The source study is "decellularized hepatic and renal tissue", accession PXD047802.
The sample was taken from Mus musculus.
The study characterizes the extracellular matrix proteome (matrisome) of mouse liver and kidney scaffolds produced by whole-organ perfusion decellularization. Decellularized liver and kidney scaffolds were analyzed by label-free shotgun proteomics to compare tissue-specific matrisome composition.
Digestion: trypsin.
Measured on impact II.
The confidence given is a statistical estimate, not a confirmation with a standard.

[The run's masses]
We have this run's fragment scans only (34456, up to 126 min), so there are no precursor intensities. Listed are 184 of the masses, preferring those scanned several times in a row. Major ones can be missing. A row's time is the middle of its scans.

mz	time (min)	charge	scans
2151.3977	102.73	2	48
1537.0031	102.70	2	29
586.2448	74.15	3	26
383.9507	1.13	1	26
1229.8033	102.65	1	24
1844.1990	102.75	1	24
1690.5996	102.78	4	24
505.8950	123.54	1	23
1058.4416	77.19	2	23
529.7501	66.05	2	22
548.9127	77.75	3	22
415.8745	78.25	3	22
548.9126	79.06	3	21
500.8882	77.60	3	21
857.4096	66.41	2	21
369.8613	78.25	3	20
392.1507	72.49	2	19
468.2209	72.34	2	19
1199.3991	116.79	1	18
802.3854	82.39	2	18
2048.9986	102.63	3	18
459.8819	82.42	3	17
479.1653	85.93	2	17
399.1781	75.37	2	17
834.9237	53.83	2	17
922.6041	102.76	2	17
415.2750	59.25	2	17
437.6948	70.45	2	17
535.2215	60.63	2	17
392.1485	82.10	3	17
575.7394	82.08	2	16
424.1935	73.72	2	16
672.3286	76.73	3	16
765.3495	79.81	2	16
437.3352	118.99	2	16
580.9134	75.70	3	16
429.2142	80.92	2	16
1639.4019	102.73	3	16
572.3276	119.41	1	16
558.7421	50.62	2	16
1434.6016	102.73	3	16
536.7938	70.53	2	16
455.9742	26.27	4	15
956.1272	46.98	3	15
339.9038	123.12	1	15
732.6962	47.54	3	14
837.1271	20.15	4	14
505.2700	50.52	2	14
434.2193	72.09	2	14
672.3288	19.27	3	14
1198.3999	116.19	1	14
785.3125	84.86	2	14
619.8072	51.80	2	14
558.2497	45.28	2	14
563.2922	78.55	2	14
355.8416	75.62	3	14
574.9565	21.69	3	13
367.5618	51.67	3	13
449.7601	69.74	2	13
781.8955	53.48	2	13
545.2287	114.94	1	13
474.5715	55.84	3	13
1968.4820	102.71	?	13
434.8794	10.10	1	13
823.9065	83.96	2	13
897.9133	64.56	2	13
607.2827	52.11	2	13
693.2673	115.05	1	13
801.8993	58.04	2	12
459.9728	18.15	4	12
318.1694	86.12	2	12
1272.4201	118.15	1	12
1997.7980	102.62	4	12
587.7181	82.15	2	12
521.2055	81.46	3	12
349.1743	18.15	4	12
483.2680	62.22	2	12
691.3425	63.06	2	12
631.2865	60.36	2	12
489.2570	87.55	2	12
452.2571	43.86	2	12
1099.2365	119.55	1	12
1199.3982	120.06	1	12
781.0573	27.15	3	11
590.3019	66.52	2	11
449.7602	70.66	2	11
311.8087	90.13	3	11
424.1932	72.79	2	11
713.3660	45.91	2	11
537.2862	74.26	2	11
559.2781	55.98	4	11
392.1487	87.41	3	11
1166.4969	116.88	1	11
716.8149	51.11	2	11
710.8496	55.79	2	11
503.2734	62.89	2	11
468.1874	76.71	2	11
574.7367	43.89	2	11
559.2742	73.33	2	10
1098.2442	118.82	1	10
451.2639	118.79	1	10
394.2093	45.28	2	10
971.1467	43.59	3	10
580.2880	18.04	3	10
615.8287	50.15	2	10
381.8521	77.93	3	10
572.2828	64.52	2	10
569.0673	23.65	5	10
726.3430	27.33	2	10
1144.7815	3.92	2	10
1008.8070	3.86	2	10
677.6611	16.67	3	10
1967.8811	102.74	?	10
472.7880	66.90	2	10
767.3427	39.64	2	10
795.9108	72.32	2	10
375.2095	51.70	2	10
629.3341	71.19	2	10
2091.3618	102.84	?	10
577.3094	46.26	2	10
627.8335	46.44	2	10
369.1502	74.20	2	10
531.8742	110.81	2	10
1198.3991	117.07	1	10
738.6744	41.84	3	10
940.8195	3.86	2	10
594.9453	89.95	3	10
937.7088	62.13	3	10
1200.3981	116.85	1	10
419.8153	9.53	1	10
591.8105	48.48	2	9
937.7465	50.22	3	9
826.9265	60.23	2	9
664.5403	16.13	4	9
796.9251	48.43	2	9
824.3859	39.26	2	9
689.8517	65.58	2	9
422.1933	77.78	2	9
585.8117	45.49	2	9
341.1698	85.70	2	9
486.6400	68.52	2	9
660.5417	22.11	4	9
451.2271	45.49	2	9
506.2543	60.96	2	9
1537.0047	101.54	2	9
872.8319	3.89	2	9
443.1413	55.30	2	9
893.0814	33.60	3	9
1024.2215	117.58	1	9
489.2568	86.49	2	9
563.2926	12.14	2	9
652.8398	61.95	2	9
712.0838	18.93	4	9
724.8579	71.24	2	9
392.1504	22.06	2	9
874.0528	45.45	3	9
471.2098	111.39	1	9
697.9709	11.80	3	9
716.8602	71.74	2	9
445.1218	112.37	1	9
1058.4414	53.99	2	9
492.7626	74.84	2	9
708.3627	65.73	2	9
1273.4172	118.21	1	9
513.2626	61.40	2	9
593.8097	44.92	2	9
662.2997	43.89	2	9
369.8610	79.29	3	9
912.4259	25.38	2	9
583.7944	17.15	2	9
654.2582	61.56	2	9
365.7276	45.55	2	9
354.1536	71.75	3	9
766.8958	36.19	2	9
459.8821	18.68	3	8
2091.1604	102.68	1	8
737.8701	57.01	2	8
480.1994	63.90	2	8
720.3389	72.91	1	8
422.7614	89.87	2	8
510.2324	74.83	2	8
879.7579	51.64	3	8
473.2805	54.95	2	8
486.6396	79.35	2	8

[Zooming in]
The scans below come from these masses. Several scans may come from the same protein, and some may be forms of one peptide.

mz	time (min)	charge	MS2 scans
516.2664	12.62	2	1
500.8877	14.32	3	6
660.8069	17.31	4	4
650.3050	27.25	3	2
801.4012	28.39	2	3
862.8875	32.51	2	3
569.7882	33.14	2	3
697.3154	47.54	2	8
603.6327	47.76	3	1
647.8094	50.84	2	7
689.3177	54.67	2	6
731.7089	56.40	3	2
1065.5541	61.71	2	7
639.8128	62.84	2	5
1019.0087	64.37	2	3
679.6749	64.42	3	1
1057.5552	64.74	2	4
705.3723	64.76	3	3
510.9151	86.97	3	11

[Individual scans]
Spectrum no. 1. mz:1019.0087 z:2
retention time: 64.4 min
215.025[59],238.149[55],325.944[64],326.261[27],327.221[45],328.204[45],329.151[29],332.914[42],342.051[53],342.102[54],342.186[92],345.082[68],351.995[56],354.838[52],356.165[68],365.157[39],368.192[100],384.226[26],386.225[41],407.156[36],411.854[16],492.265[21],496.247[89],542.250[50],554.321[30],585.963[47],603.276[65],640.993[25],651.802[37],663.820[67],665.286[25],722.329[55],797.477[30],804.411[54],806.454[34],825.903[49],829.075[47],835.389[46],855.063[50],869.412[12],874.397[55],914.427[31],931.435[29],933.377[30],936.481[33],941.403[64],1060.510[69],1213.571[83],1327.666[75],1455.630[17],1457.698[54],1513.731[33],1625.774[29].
Explained peaks: 492.265 y4 | 874.397 y8 | 931.435 y9 +G | 1213.571 y12 +GPQ | 663.820 y13²⁺ +I | 1625.774 y16 +LGE | 806.454 b9-H2O
Proposed sequence: GLP[Oxidation]GALGEIGPQGPP[Oxidation]GDP[Oxidation]GFR
Reliability: 0.35

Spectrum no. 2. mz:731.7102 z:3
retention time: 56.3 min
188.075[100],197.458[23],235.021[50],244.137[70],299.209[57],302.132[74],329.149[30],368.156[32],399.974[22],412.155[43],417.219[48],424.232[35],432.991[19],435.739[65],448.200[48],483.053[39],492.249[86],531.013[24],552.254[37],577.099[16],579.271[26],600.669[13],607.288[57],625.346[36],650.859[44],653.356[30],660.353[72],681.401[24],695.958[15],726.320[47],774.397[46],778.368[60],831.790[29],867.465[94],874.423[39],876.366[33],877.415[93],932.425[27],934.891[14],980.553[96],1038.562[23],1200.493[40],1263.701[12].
Explained peaks: 492.249 y4 | 607.288 y5 +D | 877.415 y18²⁺ | 681.401 b7 | 867.465 b9 +GE | 980.553 b10 +I | 660.353 b14²⁺
Proposed sequence: RGLP[Oxidation]GALGEIGPQGPP[Oxidation]GDP[Oxidation]GFR
Reliability: 0.35

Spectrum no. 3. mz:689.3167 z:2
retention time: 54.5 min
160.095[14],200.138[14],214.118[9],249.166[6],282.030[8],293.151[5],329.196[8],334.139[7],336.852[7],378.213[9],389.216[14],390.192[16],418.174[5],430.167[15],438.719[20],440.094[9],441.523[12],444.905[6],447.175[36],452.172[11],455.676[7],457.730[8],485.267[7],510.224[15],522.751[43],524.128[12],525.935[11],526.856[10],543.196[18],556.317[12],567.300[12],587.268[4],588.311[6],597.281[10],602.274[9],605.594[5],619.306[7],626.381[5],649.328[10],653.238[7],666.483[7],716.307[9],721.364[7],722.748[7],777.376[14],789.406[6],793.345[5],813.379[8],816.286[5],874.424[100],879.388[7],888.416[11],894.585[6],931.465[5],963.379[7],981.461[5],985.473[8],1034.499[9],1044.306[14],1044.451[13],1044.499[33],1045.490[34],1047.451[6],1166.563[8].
Explained peaks: 329.196 y3 +GPR | 777.376 y7 | 874.424 y8 +P | 1044.499 y10 +P[Oxidation]G | 522.751 y10²⁺ | 334.139 b3 +EGF
Proposed sequence: EGFP[Oxidation]GPP[Oxidation]GFMGPR
Reliability: 0.30
Alternative assignments: EGFP[Oxidation]GPPGFM[Oxidation]GPR, probability 0.05
The site of the modification is ambiguous.

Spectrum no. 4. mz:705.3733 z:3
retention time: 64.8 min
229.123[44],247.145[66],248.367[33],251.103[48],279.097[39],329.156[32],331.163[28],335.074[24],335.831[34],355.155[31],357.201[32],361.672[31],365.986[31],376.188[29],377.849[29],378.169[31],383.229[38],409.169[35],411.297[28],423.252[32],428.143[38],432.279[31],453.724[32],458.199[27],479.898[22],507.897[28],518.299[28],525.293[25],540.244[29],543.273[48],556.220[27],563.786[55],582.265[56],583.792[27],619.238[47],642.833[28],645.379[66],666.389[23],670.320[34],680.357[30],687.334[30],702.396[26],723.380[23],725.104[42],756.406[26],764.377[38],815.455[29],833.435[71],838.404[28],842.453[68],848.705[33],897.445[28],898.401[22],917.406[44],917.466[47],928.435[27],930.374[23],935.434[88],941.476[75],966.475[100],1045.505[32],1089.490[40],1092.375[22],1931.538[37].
Explained peaks: 645.379 y7 | 935.434 b11 | 1089.490 b13 +PG | 917.406 b11-H2O
Proposed sequence: GPP[Oxidation]GAQGPP[Oxidation]GSPGPLGIAGLTGAR
Reliability: 0.20
Alternative assignments: GP[Oxidation]P[Oxidation]GAQGPPGSPGPLGIAGLTGAR, probability 0.10
The site of the modification is ambiguous.

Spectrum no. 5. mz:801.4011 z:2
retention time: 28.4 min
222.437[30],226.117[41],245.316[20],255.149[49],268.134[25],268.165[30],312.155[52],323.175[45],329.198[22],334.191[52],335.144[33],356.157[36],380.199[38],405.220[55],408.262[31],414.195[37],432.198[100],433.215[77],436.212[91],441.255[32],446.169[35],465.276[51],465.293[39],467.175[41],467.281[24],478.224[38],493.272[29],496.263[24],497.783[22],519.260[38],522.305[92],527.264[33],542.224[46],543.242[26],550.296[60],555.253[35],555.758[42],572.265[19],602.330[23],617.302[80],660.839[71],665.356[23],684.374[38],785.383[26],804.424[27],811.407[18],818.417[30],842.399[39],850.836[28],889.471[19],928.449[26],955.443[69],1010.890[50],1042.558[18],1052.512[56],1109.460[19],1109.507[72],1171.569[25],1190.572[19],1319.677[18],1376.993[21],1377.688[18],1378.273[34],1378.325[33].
Explained peaks: 785.383 y8 | 842.399 y9 +G | 955.443 y10 +P[Oxidation] | 478.224 y10²⁺ | 1052.512 y11 +P | 1109.507 y12 +G | 1319.677 y14 +PI | 226.117 b3 +GPA | 380.199 b5 +GP | 493.272 b6 +I | 550.296 b7 +G | 414.195 y4-H2O | 543.242 y5-NH3 | 465.276 a6 | 522.305 a7 | 268.165 GPI internal | 356.157 GQP[Oxidation]G internal
Proposed sequence: GPAGPIGPP[Oxidation]GPAGQP[Oxidation]GDK
Reliability: 0.40

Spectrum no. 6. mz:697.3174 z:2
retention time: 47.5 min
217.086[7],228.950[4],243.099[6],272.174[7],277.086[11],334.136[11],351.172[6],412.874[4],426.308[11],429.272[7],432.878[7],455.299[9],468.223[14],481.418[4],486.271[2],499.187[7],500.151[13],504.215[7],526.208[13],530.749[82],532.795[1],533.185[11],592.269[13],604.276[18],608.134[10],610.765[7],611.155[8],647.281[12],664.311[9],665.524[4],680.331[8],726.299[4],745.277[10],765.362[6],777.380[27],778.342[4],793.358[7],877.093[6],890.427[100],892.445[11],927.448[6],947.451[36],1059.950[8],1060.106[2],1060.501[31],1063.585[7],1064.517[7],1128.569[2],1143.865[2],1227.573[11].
Explained peaks: 272.174 y2 +PR | 680.331 y6 | 793.358 y7 +P[Oxidation] | 890.427 y8 +P | 947.451 y9 +G | 1060.501 y10 +P[Oxidation] | 530.749 y10²⁺ | 604.276 y11²⁺ +F | 334.136 b3 +EGF | 504.215 b5 +P[Oxidation]G
Proposed sequence: EGFP[Oxidation]GPP[Oxidation]GFM[Oxidation]GPR
Reliability: 0.35
Alternative assignments: EGFP[Oxidation]GP[Oxidation]PGFM[Oxidation]GPR, probability 0.25; EGFP[Oxidation]GP[Oxidation]P[Oxidation]GFMGPR, probability 0.15
The site of the modification is ambiguous.

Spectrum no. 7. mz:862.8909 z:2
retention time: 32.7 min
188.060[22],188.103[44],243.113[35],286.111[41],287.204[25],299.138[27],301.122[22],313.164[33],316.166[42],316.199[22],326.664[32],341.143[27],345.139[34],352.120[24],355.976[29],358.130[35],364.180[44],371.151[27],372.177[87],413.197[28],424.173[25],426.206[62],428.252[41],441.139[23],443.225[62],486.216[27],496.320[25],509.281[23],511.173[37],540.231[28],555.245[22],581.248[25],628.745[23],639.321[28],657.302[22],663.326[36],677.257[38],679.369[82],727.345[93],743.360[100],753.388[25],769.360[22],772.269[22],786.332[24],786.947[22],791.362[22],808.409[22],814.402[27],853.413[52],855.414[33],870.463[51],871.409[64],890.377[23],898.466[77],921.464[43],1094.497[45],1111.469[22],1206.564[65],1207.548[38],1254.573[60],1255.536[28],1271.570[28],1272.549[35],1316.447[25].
Explained peaks: 743.360 y7 | 814.402 y8 +A | 871.409 y9 +G | 1254.573 y13 | 301.122 b3 +GEN | 358.130 b4 +G | 921.464 y10-CH4SO
Proposed sequence: GENGLPGDNGAP[Oxidation]GPM[Oxidation]GPR
Reliability: 0.20
Alternative assignments: GENGLPGDNGAP[Oxidation]GP[Oxidation]MGPR, probability 0.10; GENGLPGDNGAP[Oxidation]GPMGP[Oxidation]R, probability 0.10
The site of the modification is ambiguous.

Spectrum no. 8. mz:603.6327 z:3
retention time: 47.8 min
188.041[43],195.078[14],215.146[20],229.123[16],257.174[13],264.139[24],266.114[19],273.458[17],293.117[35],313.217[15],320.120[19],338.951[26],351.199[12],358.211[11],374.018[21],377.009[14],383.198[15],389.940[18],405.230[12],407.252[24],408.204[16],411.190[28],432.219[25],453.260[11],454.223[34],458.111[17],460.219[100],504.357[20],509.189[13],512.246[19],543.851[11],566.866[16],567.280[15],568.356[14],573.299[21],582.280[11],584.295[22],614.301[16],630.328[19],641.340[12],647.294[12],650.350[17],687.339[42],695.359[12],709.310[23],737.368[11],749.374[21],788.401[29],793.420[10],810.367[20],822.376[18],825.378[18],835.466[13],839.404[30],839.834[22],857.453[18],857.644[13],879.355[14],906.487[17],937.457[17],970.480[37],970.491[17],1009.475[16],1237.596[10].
Explained peaks: 460.219 y4 | 573.299 y5 +L | 630.328 y6 +G | 687.339 y7 +G | 857.453 y9 +GL | 970.491 y10 +P[Oxidation] | 614.301 y13²⁺ +P[Oxidation]GS | 454.223 b5 | 582.280 b6 +Q | 839.404 b9 +P[Oxidation]GS | 1009.475 b11 +P[Oxidation]G | 266.114 b3-H2O | 822.376 b9-NH3
Proposed sequence: EGPLGQP[Oxidation]GSP[Oxidation]GLGGLP[Oxidation]GDR
Reliability: 0.70

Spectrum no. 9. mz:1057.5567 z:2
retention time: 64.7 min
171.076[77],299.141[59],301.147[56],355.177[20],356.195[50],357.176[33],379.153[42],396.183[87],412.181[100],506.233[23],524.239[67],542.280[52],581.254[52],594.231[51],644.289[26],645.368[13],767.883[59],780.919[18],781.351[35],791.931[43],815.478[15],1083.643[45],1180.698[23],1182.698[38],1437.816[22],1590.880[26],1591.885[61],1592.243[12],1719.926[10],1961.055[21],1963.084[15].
Explained peaks: 645.368 y7 | 815.478 y9 +GI | 1590.880 y18 | 396.183 b5 | 524.239 b6 +Q | 506.233 b6-H2O
Proposed sequence: GPP[Oxidation]GAQGPP[Oxidation]GSPGPLGIAGLTGAR
Reliability: 0.15
Alternative assignments: GPP[Oxidation]GAQGPPGSP[Oxidation]GPLGIAGLTGAR, probability 0.15
The site of the modification is ambiguous.

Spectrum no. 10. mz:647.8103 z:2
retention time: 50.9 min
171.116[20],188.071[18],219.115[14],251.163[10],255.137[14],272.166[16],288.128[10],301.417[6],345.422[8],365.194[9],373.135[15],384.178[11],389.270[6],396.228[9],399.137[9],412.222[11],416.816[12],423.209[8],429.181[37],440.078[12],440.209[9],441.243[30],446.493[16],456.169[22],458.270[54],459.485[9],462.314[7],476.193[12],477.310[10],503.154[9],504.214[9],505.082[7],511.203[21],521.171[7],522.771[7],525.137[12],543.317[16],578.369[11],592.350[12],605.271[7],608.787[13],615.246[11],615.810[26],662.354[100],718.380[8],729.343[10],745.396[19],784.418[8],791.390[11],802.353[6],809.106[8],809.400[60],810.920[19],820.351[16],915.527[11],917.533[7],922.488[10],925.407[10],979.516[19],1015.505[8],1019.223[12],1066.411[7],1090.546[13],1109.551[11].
Explained peaks: 458.270 y4 | 662.354 y6 +GF | 809.400 y7 +M[Oxidation] | 922.488 y8 +I | 979.516 y9 +G | 373.135 b4 | 441.243 y4-NH3 | 745.396 y7-CH4SO | 1090.546 y10-H2O | 615.246 b6-H2O | 615.810 parent-CH4SO²⁺
Proposed sequence: GEEGIM[Oxidation]GFP[Oxidation]GIR
Reliability: 0.35

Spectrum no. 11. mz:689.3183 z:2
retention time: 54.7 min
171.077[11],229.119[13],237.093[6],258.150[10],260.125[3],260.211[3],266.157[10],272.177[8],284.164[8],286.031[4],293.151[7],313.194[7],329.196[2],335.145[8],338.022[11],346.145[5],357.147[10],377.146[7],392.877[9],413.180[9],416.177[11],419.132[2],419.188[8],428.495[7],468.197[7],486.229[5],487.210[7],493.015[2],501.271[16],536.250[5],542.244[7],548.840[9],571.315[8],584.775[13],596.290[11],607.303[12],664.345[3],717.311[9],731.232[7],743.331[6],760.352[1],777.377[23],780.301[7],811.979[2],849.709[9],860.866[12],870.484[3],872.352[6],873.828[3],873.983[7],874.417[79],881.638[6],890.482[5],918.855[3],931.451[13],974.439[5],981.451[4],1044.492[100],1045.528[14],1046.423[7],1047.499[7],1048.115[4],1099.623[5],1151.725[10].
Explained peaks: 272.177 y2 +PR | 329.196 y3 +G | 607.303 y5 +FM | 777.377 y7 +P[Oxidation]G | 874.417 y8 +P | 931.451 y9 +G | 1044.492 y10 +P[Oxidation] | 596.290 y11²⁺ +F | 760.352 y7-NH3
Proposed sequence: EGFP[Oxidation]GPP[Oxidation]GFMGPR
Reliability: 0.75

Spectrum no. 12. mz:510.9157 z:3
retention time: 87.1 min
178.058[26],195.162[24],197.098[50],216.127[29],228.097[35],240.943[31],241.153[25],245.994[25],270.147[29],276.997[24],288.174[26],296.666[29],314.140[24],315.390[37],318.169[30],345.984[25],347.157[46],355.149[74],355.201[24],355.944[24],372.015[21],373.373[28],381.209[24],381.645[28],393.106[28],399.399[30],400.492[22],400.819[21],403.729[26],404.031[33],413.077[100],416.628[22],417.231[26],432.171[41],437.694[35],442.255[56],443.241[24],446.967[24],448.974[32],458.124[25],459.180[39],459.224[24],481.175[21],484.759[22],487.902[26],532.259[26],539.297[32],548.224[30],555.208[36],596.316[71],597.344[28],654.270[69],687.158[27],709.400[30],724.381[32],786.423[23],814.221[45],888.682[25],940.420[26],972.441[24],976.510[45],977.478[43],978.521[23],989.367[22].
Explained peaks: 539.297 y5 | 270.147 y5²⁺ | 596.316 y6 +G | 709.400 y7 +I | 355.201 y7²⁺ | 403.729 y8²⁺ +P | 976.510 y10 +P[Oxidation]G | 555.208 b6
Proposed sequence: DGTSGHP[Oxidation]GPIGPP[Oxidation]GPR
Reliability: 0.35

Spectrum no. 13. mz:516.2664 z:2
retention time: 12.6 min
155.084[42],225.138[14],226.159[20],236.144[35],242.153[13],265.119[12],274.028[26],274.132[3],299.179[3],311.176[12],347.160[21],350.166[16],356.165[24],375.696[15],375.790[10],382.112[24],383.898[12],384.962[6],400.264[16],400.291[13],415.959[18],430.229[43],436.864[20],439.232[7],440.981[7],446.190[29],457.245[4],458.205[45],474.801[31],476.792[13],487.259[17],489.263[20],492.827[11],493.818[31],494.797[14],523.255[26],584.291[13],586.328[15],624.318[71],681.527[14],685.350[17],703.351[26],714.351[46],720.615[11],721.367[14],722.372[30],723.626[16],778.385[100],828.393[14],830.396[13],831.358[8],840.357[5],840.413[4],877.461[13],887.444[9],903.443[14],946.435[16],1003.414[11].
Explained peaks: 430.229 y4 | 487.259 y5 +G | 624.318 y6 +H | 721.367 y7 +P | 778.385 y8 +G | 877.461 y9 +V | 439.232 y9²⁺ | 155.084 b2 +GP | 311.176 b4 +VG | 828.393 b9 | 236.144 b3-H2O | 584.291 b7-H2O | 226.159 a3
Proposed sequence: GPVGPHGP[Oxidation]P[Oxidation]GK
Reliability: 0.85

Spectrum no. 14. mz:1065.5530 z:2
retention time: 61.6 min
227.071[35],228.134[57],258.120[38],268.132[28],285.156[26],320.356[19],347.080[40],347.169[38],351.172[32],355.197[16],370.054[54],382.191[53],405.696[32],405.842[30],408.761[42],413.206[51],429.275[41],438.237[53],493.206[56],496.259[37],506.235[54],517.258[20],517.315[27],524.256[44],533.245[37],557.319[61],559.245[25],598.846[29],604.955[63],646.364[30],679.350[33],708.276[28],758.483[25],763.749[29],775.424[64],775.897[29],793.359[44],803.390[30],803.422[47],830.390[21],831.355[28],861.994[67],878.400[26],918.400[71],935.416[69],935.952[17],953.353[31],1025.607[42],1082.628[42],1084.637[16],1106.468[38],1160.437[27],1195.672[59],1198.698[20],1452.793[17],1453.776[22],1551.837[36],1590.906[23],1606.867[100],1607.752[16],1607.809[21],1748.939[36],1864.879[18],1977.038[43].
Explained peaks: 517.315 y5 | 1025.607 y11 | 1082.628 y12 +G | 1195.672 y13 +P[Oxidation] | 1452.793 y16 +P[Oxidation]GS | 775.424 y17²⁺ +P | 1606.867 y18 +G | 268.132 b3 +GPP[Oxidation] | 524.256 b6 +GAQ | 935.416 b11 | 557.319 y6-NH3 | 506.235 b6-H2O | 830.390 b10-H2O | 831.355 b10-NH3 | 918.400 b11-NH3 | 438.237 P[Oxidation]GPLG internal
Proposed sequence: GPP[Oxidation]GAQGPP[Oxidation]GSP[Oxidation]GPLGIAGLTGAR
Reliability: 0.35

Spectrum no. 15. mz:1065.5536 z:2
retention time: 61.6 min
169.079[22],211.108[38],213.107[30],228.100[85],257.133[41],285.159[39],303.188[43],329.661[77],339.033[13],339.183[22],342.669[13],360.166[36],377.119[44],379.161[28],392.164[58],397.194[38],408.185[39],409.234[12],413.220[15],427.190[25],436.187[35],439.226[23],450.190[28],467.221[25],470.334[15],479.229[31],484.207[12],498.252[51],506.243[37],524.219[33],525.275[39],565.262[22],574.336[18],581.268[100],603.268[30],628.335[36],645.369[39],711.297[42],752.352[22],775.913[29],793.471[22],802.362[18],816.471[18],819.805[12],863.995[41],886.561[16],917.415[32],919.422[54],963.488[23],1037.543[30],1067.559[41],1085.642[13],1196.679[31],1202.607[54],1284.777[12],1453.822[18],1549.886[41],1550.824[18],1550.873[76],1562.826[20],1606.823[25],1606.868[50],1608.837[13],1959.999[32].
Explained peaks: 574.336 y6 | 645.369 y7 +A | 1606.868 y18 | 581.268 b7 | 628.335 y7-NH3 | 506.243 b6-H2O | 917.415 b11-H2O
Proposed sequence: GPP[Oxidation]GAQGPP[Oxidation]GSP[Oxidation]GPLGIAGLTGAR
Reliability: 0.30

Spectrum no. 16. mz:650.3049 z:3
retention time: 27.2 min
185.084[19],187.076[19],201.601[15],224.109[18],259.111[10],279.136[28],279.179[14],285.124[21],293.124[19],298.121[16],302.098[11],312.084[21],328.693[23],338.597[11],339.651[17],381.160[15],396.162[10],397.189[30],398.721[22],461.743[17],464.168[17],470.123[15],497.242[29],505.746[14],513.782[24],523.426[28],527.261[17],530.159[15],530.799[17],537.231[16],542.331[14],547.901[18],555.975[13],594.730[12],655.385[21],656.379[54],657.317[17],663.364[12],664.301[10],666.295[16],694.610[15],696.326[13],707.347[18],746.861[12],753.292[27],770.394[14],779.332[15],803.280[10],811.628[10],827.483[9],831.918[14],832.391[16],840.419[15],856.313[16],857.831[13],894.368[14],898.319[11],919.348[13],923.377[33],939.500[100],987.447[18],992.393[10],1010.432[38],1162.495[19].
Explained peaks: 542.331 y6 | 655.385 y7 +P[Oxidation] | 939.500 y10 +P[Oxidation]GN | 840.419 y19²⁺ | 537.231 b6 | 779.332 b9 +AGN | 923.377 b11 +SG | 1010.432 b12 +S | 461.743 y10-NH3²⁺ | 746.861 y17-NH3²⁺ | 992.393 b12-H2O | 1162.495 b14-H2O
Proposed sequence: DGPP[Oxidation]GPAGNSGSP[Oxidation]GNP[Oxidation]GIAGPK
Reliability: 0.35

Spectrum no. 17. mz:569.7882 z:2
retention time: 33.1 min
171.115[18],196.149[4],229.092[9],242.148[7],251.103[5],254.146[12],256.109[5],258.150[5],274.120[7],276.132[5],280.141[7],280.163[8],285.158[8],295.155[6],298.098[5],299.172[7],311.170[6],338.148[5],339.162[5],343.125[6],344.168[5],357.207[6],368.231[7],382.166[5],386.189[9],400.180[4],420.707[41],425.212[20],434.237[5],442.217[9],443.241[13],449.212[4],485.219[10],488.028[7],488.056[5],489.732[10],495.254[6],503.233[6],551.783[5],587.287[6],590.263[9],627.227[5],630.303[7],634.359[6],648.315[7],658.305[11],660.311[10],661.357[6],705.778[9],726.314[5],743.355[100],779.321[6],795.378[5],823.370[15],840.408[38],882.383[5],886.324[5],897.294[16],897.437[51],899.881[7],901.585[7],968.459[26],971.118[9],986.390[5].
Explained peaks: 630.303 y6 | 743.355 y7 +P[Oxidation] | 840.408 y8 +P | 420.707 y8²⁺ | 897.437 y9 +G | 449.212 y9²⁺ | 968.459 y10 +A | 171.115 b2 +GL | 242.148 b3 +A | 299.172 b4 +G | 425.212 y4-NH3 | 726.314 y7-NH3 | 823.370 y8-NH3
Proposed sequence: GLAGPP[Oxidation]GMP[Oxidation]GPR
Reliability: 0.35

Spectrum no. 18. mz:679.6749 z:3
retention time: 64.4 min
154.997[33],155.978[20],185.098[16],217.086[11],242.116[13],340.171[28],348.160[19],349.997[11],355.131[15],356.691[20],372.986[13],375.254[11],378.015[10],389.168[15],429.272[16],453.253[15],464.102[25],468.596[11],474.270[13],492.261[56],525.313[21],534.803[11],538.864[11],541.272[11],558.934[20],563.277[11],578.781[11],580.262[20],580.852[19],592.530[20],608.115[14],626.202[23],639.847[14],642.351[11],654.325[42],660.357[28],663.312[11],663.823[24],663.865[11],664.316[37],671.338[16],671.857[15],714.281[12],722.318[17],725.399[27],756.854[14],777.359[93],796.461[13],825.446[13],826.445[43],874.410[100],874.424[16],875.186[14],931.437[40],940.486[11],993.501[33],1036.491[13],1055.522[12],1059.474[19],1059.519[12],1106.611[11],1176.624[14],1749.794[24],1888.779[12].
Explained peaks: 492.261 y4 | 664.316 y6 +GD | 777.359 y7 +P[Oxidation] | 874.410 y8 +P | 931.437 y9 +G | 1059.474 y10 +Q | 578.781 y11²⁺ +P | 663.823 y13²⁺ +IG | 756.854 y15²⁺ +GE | 525.313 b6 | 1106.611 b12 | 242.116 P[Oxidation]GA internal
Proposed sequence: GLP[Oxidation]GALGEIGPQGPP[Oxidation]GDP[Oxidation]GFR
Reliability: 0.35

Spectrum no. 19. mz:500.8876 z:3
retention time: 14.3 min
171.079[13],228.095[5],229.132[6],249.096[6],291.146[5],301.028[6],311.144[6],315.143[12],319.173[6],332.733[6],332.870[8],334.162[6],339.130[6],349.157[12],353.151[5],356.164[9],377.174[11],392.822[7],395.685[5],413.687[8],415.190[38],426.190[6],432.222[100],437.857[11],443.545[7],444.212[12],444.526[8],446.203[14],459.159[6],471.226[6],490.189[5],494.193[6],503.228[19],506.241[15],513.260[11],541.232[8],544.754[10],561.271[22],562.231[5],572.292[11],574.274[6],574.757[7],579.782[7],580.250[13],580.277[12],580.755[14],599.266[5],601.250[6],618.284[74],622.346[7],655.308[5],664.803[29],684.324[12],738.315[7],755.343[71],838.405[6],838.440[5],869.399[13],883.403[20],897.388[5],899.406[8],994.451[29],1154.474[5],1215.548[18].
Explained peaks: 319.173 y3 +GSR | 432.222 y4 +P[Oxidation] | 561.271 y5 +E | 618.284 y6 +G | 755.343 y7 +H | 883.403 y9 +GA | 506.241 y10²⁺ +Q | 1215.548 y12 +GF | 664.803 y13²⁺ +P[Oxidation] | 490.189 b5 | 415.190 y4-NH3 | 601.250 y6-NH3 | 738.315 y7-NH3 | 599.266 y12-H2O²⁺ | 446.203 P[Oxidation]GFQ internal | 503.228 P[Oxidation]GFQG internal
Proposed sequence: GDP[Oxidation]GFQGAHGEP[Oxidation]GSR
Reliability: 0.90

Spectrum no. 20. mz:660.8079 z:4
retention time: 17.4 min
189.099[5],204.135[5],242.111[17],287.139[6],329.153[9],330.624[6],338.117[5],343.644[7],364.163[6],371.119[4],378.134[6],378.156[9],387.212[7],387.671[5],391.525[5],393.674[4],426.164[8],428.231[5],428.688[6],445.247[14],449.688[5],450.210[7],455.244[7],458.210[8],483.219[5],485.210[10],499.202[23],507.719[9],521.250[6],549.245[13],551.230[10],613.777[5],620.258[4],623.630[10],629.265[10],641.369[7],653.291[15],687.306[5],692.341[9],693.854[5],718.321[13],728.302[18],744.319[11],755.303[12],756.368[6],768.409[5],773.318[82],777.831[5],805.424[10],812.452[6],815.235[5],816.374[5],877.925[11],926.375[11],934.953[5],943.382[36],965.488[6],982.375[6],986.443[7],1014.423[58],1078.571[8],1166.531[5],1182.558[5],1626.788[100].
Explained peaks: 204.135 y2 +GK | 445.247 y5 +GPS | 641.369 y7 +PV | 965.488 y11 | 1078.571 y12 +P[Oxidation] | 1626.788 y18 | 877.925 y20²⁺ +GA | 329.153 b3 +GDR | 629.265 b6 +GEN | 343.644 b7²⁺ +G | 773.318 b8 +S | 943.382 b10 +P[Oxidation]G | 1014.423 b11 +A | 507.719 b11²⁺ | 755.303 b8-H2O | 378.156 b8-H2O²⁺ | 926.375 b10-NH3 | 499.202 b11-NH3²⁺ | 1166.531 b26-H2O²⁺ | 483.219 P[Oxidation]GAP[Oxidation]GA internal | 549.245 P[Oxidation]GAP[Oxidation]GH internal
Proposed sequence: GDRGENGSP[Oxidation]GAP[Oxidation]GAP[Oxidation]GHP[Oxidation]GPP[Oxidation]GPVGPSGK
Reliability: 0.30

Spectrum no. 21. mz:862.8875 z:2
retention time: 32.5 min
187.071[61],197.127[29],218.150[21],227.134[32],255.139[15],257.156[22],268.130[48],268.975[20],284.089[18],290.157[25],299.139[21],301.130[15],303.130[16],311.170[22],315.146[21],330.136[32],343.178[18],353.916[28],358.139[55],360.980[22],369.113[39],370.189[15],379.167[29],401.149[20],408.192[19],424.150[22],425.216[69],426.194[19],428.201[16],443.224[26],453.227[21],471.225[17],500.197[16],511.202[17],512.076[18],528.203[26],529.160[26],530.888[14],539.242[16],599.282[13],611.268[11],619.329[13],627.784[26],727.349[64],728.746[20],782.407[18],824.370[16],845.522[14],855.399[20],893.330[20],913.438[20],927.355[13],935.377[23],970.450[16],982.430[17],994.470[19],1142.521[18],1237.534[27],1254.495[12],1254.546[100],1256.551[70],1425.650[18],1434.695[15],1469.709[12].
Explained peaks: 727.349 y7 | 855.399 y9 +GA | 1254.546 y13 | 627.784 y13²⁺ | 187.071 b2 +GE | 358.139 b4 +NG | 471.225 b5 +L | 1237.534 y13-NH3 | 284.089 b3-NH3 | 443.224 a5 | 268.130 P[Oxidation]GP internal | 528.203 P[Oxidation]GDNGA internal
Proposed sequence: GENGLP[Oxidation]GDNGAP[Oxidation]GPMGPR
Reliability: 0.30

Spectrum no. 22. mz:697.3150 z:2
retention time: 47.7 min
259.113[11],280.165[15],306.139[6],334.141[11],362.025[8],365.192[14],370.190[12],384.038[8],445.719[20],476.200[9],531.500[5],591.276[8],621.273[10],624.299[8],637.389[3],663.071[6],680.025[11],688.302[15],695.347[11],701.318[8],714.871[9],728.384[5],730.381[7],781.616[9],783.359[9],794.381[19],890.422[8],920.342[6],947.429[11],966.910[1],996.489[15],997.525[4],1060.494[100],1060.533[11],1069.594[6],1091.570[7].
Explained peaks: 890.422 y8 | 445.719 y8²⁺ | 947.429 y9 +G | 1060.494 y10 +P[Oxidation] | 334.141 b3 +EGF | 996.489 y10-CH4SO | 688.302 parent-H2O²⁺
Proposed sequence: EGFP[Oxidation]GPP[Oxidation]GFM[Oxidation]GPR
Reliability: 0.20
Alternative assignments: EGFP[Oxidation]GP[Oxidation]P[Oxidation]GFMGPR, probability 0.10; EGFP[Oxidation]GPP[Oxidation]GFMGP[Oxidation]R, probability 0.10
The site of the modification is ambiguous.

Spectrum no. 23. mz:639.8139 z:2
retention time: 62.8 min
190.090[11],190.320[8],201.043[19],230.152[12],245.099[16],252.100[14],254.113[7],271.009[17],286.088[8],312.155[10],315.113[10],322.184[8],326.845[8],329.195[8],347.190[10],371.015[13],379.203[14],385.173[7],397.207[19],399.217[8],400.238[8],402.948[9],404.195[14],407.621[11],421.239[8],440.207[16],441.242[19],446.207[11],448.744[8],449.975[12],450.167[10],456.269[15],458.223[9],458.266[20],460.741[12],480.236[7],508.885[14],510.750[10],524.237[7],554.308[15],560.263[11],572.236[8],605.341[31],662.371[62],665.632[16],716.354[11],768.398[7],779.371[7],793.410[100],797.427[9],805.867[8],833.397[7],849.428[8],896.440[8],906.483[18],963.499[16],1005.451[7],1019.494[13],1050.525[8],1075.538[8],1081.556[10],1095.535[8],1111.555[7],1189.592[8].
Explained peaks: 458.266 y4 | 605.341 y5 +F | 662.371 y6 +G | 793.410 y7 +M | 397.207 y7²⁺ | 906.483 y8 +I | 963.499 y9 +G | 441.242 y4-NH3 | 1075.538 y10-NH3
Proposed sequence: GEEGIMGFP[Oxidation]GIR
Reliability: 0.70

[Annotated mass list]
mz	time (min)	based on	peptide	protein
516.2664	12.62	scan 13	GPVGPHGP[Oxidation]P[Oxidation]GK	Col3a1
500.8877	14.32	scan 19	GDP[Oxidation]GFQGAHGEP[Oxidation]GSR	Col4a2
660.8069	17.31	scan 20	GDRGENGSP[Oxidation]GAP[Oxidation]GAP[Oxidation]GHP[Oxidation]GPP[Oxidation]GPVGPSGK (only a guess)	Col3a1, if the peptide is right
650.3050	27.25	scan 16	DGPP[Oxidation]GPAGNSGSP[Oxidation]GNP[Oxidation]GIAGPK (only a guess)	Col3a1, if the peptide is right
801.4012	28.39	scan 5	GPAGPIGPP[Oxidation]GPAGQP[Oxidation]GDK (only a guess)	Col3a1, if the peptide is right
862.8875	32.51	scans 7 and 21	GENGLP[Oxidation]GDNGAP[Oxidation]GPMGPR (only a guess)	Col3a1, if the peptide is right
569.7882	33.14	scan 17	GLAGPP[Oxidation]GMP[Oxidation]GPR (only a guess)	Col3a1, if the peptide is right
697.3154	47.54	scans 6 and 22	EGFP[Oxidation]GPP[Oxidation]GFM[Oxidation]GPR (only a guess)	Col4a2, if the peptide is right
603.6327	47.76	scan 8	EGPLGQP[Oxidation]GSP[Oxidation]GLGGLP[Oxidation]GDR (uncertain)	Col4a2, if the peptide is right
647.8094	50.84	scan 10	GEEGIM[Oxidation]GFP[Oxidation]GIR (only a guess)	Col4a2, if the peptide is right
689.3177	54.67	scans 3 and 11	EGFP[Oxidation]GPP[Oxidation]GFMGPR (uncertain)	Col4a2, if the peptide is right
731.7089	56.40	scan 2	RGLP[Oxidation]GALGEIGPQGPP[Oxidation]GDP[Oxidation]GFR (only a guess)	Col4a2, if the peptide is right
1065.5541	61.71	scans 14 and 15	GPP[Oxidation]GAQGPP[Oxidation]GSP[Oxidation]GPLGIAGLTGAR (only a guess)	Col3a1, if the peptide is right
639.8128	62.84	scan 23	GEEGIMGFP[Oxidation]GIR (uncertain)	Col4a2, if the peptide is right
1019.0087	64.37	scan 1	GLP[Oxidation]GALGEIGPQGPP[Oxidation]GDP[Oxidation]GFR (only a guess)	Col4a2, if the peptide is right
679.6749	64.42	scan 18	GLP[Oxidation]GALGEIGPQGPP[Oxidation]GDP[Oxidation]GFR (only a guess)	Col4a2, if the peptide is right
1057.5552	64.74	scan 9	GPP[Oxidation]GAQGPP[Oxidation]GSPGPLGIAGLTGAR (only a guess)	Col3a1, if the peptide is right
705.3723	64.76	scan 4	GPP[Oxidation]GAQGPP[Oxidation]GSPGPLGIAGLTGAR (only a guess)	Col3a1, if the peptide is right
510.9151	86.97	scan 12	DGTSGHP[Oxidation]GPIGPP[Oxidation]GPR (only a guess)	Col3a1, if the peptide is right